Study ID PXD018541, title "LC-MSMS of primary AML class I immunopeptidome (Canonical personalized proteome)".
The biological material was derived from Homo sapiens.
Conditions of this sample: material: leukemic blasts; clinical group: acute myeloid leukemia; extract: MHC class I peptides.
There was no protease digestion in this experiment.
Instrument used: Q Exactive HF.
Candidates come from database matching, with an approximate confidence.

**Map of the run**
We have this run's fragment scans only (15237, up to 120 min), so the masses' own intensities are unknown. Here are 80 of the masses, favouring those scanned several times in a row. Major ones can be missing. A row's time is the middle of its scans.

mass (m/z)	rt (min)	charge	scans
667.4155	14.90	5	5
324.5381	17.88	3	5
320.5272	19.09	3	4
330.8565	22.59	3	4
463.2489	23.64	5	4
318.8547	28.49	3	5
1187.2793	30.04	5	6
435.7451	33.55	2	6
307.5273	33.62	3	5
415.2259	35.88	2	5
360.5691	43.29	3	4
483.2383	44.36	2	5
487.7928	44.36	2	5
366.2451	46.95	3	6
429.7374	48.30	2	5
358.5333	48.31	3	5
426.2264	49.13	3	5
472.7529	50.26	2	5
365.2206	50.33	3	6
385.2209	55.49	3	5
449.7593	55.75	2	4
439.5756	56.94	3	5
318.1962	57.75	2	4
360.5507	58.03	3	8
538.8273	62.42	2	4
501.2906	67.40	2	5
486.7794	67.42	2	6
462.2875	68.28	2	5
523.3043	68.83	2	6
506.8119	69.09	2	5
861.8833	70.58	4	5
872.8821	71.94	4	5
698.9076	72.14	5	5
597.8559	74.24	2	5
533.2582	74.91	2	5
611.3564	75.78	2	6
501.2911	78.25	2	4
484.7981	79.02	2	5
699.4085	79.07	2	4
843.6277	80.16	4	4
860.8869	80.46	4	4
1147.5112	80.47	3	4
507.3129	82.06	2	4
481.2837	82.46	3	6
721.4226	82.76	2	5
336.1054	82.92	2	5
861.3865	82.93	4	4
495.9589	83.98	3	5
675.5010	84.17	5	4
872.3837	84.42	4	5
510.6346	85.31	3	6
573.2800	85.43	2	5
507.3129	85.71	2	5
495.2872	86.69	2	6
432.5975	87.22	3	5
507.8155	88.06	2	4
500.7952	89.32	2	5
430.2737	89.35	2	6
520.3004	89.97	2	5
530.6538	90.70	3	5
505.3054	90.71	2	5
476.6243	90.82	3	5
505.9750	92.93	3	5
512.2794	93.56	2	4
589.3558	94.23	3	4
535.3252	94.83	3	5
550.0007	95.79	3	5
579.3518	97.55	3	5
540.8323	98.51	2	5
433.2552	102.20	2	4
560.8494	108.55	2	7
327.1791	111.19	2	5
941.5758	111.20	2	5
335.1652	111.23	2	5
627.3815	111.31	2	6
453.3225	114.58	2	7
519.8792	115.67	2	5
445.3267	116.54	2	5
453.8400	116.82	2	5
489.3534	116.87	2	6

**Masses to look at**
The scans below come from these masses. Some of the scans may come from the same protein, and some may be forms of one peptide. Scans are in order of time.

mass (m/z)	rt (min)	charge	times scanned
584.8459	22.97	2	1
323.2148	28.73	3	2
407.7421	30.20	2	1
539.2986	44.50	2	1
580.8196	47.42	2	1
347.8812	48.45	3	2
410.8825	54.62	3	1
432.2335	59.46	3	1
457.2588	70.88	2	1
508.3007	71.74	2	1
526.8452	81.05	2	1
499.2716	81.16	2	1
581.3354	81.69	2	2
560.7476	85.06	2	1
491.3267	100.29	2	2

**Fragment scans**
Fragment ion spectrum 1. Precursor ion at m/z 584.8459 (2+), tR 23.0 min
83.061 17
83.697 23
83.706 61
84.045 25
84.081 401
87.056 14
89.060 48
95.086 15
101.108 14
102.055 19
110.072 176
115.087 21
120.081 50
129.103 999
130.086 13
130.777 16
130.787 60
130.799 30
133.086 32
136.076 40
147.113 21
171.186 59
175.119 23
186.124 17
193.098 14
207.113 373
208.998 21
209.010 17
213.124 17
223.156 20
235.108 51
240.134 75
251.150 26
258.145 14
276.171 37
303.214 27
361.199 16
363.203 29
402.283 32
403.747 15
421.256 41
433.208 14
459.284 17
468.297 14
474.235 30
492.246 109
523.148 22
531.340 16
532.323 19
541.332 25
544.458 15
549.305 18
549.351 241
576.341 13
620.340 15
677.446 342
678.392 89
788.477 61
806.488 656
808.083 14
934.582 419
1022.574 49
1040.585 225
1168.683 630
Annotation:
mz,ion
147.113,y1
303.214,y2
402.283,y3
549.351,y4
677.446,y5
806.488,y6
403.747,y6++
934.582,y7
541.332,y8++
235.108,b2
363.203,b3
492.246,b4
620.340,b5
1022.574,b8
129.103,y1-H2O
130.086,y1-NH3
531.340,y4-H2O
532.323,y4-NH3
788.477,y6-H2O
459.284,y7-NH3++
474.235,b4-H2O
207.113,a2
1168.683,p
240.134,internal-KE-H2O
258.145,internal-KE
276.171,internal-FK
84.045,imm(E-H2O)
84.081,imm(K-NH3)
101.108,imm(K)
102.055,imm(E)
120.081,imm(F)
ID: SFKEKFVRK
Assignment confidence: 99%
From: HIG1 domain family member 2A, mitochondrial (HIGD2A, Q9BW72)

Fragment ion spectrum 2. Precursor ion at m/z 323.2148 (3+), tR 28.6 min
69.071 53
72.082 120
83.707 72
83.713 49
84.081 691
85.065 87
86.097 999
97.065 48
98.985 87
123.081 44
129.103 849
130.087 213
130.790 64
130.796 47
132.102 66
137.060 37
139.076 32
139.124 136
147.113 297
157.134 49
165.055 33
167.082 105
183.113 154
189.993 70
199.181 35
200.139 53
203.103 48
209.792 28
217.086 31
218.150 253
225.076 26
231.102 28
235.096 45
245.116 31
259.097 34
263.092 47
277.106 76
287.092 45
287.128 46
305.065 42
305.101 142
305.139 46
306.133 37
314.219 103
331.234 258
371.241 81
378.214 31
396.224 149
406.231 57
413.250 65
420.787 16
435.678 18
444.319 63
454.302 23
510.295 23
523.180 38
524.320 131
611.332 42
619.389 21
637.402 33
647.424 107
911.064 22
Annotation:
mz,ion
147.113,y1
218.150,y2
331.234,y3
444.319,y4
396.224,b4
524.320,b5
637.402,b6
129.103,y1-H2O
130.087,y1-NH3
200.139,y2-H2O
378.214,b4-H2O
619.389,b6-H2O
183.113,a2
314.219,internal-KGK
72.082,imm(V)
84.081,imm(K-NH3)
86.097,imm(L/I)
ID: [Gln->pyro-Glu]-QVKGKILAK
Assignment confidence: 99%
From: Large ribosomal subunit protein eL21 (RPL21, P46778)

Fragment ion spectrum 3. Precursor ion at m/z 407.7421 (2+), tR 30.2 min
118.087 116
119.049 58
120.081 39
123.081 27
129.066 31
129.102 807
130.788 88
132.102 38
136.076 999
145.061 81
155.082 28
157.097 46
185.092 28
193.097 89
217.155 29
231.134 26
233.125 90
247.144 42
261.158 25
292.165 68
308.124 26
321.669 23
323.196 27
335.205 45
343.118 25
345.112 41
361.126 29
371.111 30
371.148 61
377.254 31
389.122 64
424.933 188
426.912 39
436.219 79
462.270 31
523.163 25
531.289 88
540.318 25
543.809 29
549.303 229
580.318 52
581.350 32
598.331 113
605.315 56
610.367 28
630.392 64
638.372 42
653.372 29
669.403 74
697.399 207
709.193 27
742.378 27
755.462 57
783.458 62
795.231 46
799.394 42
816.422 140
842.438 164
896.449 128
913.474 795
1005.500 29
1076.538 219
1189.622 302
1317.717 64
Annotation:
mz,ion
118.087,y1
217.155,y2
630.392,y6
185.092,b2
598.331,b6
697.399,b7
580.318,b6-H2O
157.097,a2
669.403,a7
ID: SPVRGTVV
Assignment confidence: 90%
From: Plasma alpha-L-fucosidase (FUCA2, Q9BTY2)

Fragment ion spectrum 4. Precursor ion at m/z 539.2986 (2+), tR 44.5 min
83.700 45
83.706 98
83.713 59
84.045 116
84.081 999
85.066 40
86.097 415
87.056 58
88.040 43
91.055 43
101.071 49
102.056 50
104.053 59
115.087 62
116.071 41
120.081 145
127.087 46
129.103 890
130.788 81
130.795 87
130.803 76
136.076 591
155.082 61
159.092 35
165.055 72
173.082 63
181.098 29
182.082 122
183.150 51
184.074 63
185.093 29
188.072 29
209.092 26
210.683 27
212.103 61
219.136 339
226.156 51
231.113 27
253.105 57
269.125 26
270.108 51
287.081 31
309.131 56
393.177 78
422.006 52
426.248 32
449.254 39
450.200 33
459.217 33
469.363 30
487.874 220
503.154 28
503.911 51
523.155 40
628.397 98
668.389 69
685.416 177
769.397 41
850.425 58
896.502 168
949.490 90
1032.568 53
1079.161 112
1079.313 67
Annotation:
mz,ion
182.082,y1
393.177,y3
450.200,y4
850.425,y7
949.490,y8
628.397,b5
685.416,b6
896.502,b8
668.389,b6-NH3
269.125,internal-GPN
84.081,imm(K-NH3)
86.097,imm(L/I)
87.056,imm(N)
104.053,imm(M)
136.076,imm(Y)
ID: KVRIMGPNY
Assignment confidence: 99%
From: Elongation factor 2 (EEF2, P13639)

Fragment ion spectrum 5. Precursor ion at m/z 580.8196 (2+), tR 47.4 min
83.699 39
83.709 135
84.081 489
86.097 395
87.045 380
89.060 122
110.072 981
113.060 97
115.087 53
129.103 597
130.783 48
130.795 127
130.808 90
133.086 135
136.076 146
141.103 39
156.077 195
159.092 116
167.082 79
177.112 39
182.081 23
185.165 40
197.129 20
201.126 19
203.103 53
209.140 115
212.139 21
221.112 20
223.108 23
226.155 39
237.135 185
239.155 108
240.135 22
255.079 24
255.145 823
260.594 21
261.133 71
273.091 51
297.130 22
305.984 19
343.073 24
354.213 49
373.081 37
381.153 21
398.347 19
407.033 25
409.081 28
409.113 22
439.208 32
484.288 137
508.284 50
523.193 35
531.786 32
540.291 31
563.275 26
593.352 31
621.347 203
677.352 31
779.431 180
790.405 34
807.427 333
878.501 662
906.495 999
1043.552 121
Annotation:
mz,ion
255.145,y2
354.213,y3
540.291,y4
677.352,y5
484.288,b4
621.347,b5
807.427,b6
906.495,b7
1043.552,b8
237.135,y2-H2O
790.405,b6-NH3
185.165,a2
593.352,a5
779.431,a6
878.501,a7
86.097,imm(L/I)
110.072,imm(H)
159.092,imm(W)
ID: IVRDHWVHV
Assignment confidence: 99%
From: NADH dehydrogenase [ubiquinone] 1 beta subcomplex subunit 1 (NDUFB1, O75438)

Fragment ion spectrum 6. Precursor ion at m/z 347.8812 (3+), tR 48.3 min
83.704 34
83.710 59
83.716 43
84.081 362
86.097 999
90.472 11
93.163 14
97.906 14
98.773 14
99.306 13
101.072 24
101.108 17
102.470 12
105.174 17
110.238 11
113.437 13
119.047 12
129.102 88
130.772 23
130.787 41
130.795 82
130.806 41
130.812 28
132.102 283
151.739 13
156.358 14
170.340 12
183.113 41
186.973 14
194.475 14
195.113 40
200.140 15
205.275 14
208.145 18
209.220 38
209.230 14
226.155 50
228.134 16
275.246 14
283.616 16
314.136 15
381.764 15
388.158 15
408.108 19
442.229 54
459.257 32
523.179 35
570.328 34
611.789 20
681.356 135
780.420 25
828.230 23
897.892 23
Annotation:
mz,ion
132.102,y1
226.155,b2
442.229,b4
570.328,b5
208.145,b2-H2O
101.108,a1
200.140,internal-QV-CO
228.134,internal-QV
314.136,internal-PSE
84.081,imm(K-NH3)
86.097,imm(L/I)
101.072,imm(Q)
ID: KPSEKIQVL
Assignment confidence: 90%
From: Platelet glycoprotein 4 (CD36, P16671)

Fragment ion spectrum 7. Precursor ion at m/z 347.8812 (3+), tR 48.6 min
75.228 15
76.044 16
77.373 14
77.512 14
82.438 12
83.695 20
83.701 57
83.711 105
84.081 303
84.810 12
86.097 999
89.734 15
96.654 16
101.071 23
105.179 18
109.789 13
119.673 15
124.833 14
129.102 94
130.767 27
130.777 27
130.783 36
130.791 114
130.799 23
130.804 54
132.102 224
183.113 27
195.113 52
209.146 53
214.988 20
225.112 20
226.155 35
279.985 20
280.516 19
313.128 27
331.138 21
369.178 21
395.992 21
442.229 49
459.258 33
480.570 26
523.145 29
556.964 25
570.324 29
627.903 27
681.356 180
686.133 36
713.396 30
The same precursor as scan 6 and at about the same time. Shared peaks include that scan's b2, b4, b5 and y1.
Annotation:
mz,ion
132.102,y1
226.155,b2
442.229,b4
570.324,b5
84.081,imm(K-NH3)
86.097,imm(L/I)
101.071,imm(Q)
ID: KPSEKIQVL
Assignment confidence: 90%
From: Platelet glycoprotein 4 (CD36, P16671)

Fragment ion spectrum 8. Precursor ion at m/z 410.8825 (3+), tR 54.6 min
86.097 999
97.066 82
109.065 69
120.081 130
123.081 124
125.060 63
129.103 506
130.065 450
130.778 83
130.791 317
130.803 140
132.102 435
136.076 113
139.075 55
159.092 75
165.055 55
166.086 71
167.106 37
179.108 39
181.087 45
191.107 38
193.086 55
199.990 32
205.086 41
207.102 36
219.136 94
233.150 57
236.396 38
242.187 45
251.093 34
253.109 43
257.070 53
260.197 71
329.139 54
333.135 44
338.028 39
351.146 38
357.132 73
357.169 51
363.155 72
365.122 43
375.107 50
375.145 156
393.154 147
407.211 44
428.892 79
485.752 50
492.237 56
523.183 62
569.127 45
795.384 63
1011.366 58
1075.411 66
Annotation: no ion series assigned
ID: unknown

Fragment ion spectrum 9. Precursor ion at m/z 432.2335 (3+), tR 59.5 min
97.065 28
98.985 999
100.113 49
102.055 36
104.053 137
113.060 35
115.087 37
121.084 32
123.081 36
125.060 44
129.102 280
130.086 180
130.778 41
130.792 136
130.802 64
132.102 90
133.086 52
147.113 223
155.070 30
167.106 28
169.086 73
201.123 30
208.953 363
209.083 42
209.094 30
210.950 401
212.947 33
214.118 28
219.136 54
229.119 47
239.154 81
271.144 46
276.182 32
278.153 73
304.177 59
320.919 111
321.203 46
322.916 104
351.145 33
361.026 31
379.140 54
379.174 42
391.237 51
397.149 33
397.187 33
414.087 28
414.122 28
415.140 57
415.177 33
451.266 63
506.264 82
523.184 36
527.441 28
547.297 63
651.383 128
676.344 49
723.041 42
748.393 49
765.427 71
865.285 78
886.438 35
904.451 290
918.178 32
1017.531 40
Annotation:
mz,ion
147.113,y1
278.153,y2
391.237,y3
506.264,y4
748.393,y6
304.177,b2
547.297,b4
676.344,b5
904.451,b7
1017.531,b8
129.102,y1-H2O
130.086,y1-NH3
886.438,b7-H2O
276.182,a2
102.055,imm(E)
104.053,imm(M)
ID: RFKDELDIMK
Assignment confidence: 99%
From: Trafficking protein particle complex subunit 6B (TRAPPC6B, Q86SZ2)

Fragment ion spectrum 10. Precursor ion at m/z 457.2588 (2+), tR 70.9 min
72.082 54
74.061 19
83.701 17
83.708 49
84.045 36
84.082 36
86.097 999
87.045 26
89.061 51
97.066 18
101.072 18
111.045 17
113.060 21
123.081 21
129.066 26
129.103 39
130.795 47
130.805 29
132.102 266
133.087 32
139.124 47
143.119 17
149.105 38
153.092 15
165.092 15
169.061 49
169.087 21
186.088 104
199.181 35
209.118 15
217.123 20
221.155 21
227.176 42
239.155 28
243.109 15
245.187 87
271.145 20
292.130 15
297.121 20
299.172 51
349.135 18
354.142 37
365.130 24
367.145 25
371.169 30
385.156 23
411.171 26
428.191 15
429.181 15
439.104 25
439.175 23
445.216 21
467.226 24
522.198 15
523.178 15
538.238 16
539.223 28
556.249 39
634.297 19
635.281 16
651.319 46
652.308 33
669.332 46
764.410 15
Annotation:
mz,ion
132.102,y1
245.187,y2
186.088,b2
243.109,b3
371.169,b4
428.191,b5
556.249,b6
669.332,b7
227.176,y2-H2O
169.061,b2-NH3
354.142,b4-NH3
538.238,b6-H2O
539.223,b6-NH3
651.319,b7-H2O
652.308,b7-NH3
764.410,b8-H2O
299.172,internal-GQL
84.045,imm(Q-NH3)
86.097,imm(L/I)
101.072,imm(Q)
ID: GQGQGQLLI
Assignment confidence: 99%
From: Nucleoporin NUP188 (NUP188, Q5SRE5)

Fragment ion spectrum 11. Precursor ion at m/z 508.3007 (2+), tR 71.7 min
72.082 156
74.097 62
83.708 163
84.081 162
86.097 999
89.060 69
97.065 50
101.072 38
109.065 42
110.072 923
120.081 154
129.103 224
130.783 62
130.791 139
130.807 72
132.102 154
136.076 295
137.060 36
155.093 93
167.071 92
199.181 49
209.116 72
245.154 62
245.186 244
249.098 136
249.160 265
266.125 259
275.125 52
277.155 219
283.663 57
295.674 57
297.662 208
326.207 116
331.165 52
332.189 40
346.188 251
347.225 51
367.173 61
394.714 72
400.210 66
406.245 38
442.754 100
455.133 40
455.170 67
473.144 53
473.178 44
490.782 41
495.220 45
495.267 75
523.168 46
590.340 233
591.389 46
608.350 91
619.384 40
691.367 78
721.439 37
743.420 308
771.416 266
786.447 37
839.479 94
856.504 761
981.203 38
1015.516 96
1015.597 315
Annotation:
mz,ion
132.102,y1
245.186,y2
266.125,b2
367.173,b3
495.267,b4
608.350,b5
771.416,b6
442.754,b7++
249.098,b2-NH3
590.340,b5-H2O
295.674,b5-H2O++
743.420,a6
1015.597,p
249.160,internal-LY-CO
277.155,internal-LY
84.081,imm(K-NH3)
86.097,imm(L/I)
101.072,imm(Q)
110.072,imm(H)
136.076,imm(Y)
ID: HQTKLYLL
Assignment confidence: 99%
From: DNA mismatch repair protein Mlh1 (MLH1, P40692)

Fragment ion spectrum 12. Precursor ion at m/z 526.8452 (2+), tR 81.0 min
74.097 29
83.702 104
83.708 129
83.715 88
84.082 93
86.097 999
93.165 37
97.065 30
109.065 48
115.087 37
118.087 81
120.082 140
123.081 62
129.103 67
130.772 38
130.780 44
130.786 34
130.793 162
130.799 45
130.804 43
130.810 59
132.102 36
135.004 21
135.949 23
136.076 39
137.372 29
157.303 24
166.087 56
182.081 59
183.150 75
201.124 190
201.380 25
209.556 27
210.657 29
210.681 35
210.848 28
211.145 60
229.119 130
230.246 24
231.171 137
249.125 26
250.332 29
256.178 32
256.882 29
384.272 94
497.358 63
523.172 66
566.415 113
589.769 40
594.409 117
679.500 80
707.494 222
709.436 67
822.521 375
Annotation:
mz,ion
118.087,y1
231.171,y2
256.178,b2
384.272,b3
594.409,b5
707.494,b6
822.521,b7
566.415,a5
679.500,a6
183.150,internal-PI-CO
201.124,internal-ID-CO
211.145,internal-PI
229.119,internal-ID
84.082,imm(K-NH3)
86.097,imm(L/I)
ID: RVKPIIDLV
Assignment confidence: 99%
From: Nucleoporin NUP188 (NUP188, Q5SRE5)

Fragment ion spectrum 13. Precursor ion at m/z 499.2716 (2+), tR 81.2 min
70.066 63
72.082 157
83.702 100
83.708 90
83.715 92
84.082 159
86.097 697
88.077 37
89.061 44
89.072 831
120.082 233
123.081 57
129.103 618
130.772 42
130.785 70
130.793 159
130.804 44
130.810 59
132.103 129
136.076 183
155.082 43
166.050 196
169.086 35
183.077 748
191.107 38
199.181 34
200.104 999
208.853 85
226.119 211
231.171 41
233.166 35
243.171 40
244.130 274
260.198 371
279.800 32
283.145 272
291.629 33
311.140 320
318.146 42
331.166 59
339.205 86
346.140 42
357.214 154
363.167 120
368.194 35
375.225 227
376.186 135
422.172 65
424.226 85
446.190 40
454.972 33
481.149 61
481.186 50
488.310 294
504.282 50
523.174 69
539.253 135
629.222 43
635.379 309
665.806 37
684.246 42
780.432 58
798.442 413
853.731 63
Annotation:
mz,ion
132.103,y1
260.198,y2
375.225,y3
488.310,y4
635.379,y5
798.442,y6
200.104,b2
363.167,b3
243.171,y2-NH3
357.214,y3-H2O
780.432,y6-H2O
183.077,b2-NH3
346.140,b3-NH3
244.130,internal-DK
283.145,internal-YF-CO
311.140,internal-YF
376.186,internal-FLD
424.226,internal-YFL
504.282,internal-FLDK
539.253,internal-YFLD
84.082,imm(K-NH3)
86.097,imm(L/I)
120.082,imm(F)
136.076,imm(Y)
ID: AQYFLDKI
Assignment confidence: 99%
From: Guanine nucleotide-binding protein G(s) subunit alpha isoforms short (GNAS, P63092)

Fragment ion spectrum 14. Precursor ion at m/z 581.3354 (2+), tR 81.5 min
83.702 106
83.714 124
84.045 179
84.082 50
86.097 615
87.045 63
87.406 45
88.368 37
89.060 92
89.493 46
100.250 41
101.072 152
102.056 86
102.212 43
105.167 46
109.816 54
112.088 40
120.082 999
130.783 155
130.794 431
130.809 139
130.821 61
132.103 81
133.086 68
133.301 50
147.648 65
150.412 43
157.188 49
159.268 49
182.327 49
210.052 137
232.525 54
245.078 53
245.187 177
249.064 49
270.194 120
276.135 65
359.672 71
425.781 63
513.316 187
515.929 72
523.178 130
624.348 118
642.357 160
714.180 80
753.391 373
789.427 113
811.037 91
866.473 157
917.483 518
Annotation:
mz,ion
132.103,y1
245.187,y2
270.194,b2
513.316,b4
642.357,b5
789.427,b6
917.483,b7
624.348,b5-H2O
245.078,internal-DE
276.135,internal-FQ
84.045,imm(E-H2O)
84.082,imm(K-NH3)
86.097,imm(L/I)
101.072,imm(Q)
102.056,imm(E)
112.088,imm(R-NH3)
120.082,imm(F)
ID: RIKDEFQLL
Assignment confidence: 99%
From: TLE family member 5 (TLE5, Q08117)

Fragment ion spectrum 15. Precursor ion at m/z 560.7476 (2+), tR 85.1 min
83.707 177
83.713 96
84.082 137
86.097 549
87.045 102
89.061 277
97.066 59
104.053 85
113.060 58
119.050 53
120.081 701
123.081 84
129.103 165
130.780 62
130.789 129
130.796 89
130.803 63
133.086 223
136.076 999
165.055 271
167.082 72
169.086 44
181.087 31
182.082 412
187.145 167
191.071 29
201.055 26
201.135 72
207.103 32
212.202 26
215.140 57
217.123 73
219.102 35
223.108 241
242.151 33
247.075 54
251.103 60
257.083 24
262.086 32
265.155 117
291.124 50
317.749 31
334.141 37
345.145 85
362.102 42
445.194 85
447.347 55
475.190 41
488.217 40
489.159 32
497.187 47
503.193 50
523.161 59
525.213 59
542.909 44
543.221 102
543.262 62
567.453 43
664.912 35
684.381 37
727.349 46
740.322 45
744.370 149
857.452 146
Annotation:
mz,ion
182.082,y1
345.145,y2
215.140,b2
445.194,b4
187.145,a2
362.102,internal-DDM
86.097,imm(L/I)
104.053,imm(M)
136.076,imm(Y)
ID: TLDDMISYY
Assignment confidence: 60%
Other candidates: another sequence or form, 40%
From: Coiled-coil domain-containing protein 174 (CCDC174, Q6PII3), if the peptide is right

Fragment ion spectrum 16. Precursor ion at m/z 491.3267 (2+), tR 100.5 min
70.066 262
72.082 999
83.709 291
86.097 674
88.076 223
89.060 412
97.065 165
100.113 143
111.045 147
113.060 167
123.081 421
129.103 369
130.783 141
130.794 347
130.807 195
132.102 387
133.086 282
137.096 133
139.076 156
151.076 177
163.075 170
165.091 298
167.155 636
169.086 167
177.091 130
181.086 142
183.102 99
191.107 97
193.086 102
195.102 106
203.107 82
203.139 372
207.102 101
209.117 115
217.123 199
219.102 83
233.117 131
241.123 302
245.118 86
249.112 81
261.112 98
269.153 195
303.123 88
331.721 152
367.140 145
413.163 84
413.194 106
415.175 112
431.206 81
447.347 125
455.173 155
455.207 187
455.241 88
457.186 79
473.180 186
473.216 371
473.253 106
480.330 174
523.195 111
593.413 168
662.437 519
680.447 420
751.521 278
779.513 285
Annotation:
mz,ion
132.102,y1
203.139,y2
480.330,b4
593.413,b5
680.447,b6
779.513,b7
662.437,b6-H2O
331.721,b6-H2O++
751.521,a7
70.066,imm(P)
72.082,imm(V)
86.097,imm(L/I)
ID: RLPLISVAL
Assignment confidence: 99%
From: Ethylmalonyl-CoA decarboxylase (ECHDC1, Q9NTX5)

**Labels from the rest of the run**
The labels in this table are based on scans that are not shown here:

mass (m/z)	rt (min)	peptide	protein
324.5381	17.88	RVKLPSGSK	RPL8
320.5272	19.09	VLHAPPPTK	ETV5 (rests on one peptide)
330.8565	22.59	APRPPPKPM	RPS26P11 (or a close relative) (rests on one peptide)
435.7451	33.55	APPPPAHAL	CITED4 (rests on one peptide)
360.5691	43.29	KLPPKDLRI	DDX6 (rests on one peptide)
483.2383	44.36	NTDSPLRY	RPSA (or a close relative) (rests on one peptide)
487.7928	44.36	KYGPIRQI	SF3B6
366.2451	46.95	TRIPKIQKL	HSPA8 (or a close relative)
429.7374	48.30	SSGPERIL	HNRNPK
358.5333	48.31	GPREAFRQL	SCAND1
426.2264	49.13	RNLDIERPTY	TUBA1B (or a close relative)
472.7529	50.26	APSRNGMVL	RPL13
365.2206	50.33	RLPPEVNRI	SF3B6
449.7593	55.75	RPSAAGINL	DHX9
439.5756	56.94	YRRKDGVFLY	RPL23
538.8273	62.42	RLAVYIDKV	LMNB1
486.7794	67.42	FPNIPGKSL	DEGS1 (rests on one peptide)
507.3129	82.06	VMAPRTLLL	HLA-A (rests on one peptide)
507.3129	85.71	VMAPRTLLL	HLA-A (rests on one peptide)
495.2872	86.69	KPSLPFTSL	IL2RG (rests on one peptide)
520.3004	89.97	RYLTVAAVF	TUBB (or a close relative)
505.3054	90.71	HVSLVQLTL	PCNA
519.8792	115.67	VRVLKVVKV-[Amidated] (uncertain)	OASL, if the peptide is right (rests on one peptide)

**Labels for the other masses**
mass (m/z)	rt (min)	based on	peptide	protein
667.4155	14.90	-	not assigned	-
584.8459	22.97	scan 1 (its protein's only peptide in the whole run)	SFKEKFVRK	HIGD2A (rests on one peptide)
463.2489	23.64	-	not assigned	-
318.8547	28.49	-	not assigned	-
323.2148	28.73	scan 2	[Gln->pyro-Glu]-QVKGKILAK	RPL21
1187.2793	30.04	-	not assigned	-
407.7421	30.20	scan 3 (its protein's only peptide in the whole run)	SPVRGTVV	FUCA2 (rests on one peptide)
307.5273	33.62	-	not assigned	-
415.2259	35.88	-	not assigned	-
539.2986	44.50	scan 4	KVRIMGPNY	EEF2
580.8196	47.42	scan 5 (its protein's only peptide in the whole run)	IVRDHWVHV	NDUFB1 (rests on one peptide)
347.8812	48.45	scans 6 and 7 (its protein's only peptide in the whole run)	KPSEKIQVL	CD36 (rests on one peptide)
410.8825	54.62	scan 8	not assigned	-
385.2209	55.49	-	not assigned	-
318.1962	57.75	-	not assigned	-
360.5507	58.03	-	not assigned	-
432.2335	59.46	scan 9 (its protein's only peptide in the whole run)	RFKDELDIMK	TRAPPC6B (rests on one peptide)
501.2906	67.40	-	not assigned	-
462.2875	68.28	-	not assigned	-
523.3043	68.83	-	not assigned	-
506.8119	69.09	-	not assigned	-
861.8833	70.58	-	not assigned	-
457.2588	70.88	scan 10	GQGQGQLLI	NUP188
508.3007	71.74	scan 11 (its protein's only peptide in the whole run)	HQTKLYLL	MLH1 (rests on one peptide)
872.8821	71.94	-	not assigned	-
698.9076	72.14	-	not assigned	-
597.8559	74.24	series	likely a PEG-type polymer or detergent, in a series 44.026 Da apart in neutral mass	-
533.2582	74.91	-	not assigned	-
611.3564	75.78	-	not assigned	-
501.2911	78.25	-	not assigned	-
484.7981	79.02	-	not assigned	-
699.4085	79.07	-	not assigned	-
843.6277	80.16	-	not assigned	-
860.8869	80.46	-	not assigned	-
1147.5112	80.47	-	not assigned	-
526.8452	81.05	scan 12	RVKPIIDLV	NUP188
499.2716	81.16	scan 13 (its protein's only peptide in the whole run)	AQYFLDKI	GNAS (rests on one peptide)
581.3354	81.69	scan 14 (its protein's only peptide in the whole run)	RIKDEFQLL	TLE5 (rests on one peptide)
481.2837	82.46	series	likely a PEG-type polymer or detergent, in a series 44.026 Da apart in neutral mass	-
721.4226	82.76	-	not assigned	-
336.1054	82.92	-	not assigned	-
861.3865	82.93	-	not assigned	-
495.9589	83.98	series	likely a PEG-type polymer or detergent, in a series 44.026 Da apart in neutral mass	-
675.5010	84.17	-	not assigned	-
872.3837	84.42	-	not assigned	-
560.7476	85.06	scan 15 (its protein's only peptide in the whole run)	TLDDMISYY (uncertain)	CCDC174, if the peptide is right (rests on one peptide)
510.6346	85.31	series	likely a PEG-type polymer or detergent, in a series 44.026 Da apart in neutral mass	-
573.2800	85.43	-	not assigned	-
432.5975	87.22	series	likely a PEG-type polymer or detergent, in a series 44.026 Da apart in neutral mass	-
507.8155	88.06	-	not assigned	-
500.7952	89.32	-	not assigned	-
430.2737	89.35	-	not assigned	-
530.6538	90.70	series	likely a PEG-type polymer or detergent, in a series 44.026 Da apart in neutral mass	-
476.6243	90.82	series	likely a PEG-type polymer or detergent, in a series 44.026 Da apart in neutral mass	-
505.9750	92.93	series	likely a PEG-type polymer or detergent, in a series 44.026 Da apart in neutral mass	-
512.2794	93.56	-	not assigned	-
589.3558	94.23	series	likely a PEG-type polymer or detergent, in a series 44.026 Da apart in neutral mass	-
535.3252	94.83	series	likely a PEG-type polymer or detergent, in a series 44.026 Da apart in neutral mass	-
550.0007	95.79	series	likely a PEG-type polymer or detergent, in a series 44.026 Da apart in neutral mass	-
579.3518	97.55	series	likely a PEG-type polymer or detergent, in a series 44.026 Da apart in neutral mass	-
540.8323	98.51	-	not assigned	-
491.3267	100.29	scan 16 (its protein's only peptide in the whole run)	RLPLISVAL	ECHDC1 (rests on one peptide)
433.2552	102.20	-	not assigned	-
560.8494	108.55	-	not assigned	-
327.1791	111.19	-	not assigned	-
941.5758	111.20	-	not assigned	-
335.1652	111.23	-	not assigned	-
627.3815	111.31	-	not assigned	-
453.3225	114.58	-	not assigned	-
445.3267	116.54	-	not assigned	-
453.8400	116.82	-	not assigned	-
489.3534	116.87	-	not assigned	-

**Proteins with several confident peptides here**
- Scans 10 and 12: 2 peptides of Nucleoporin NUP188 (NUP188, Q5SRE5). These scans cover residues 564-572 and 803-811 of its 1749 residues.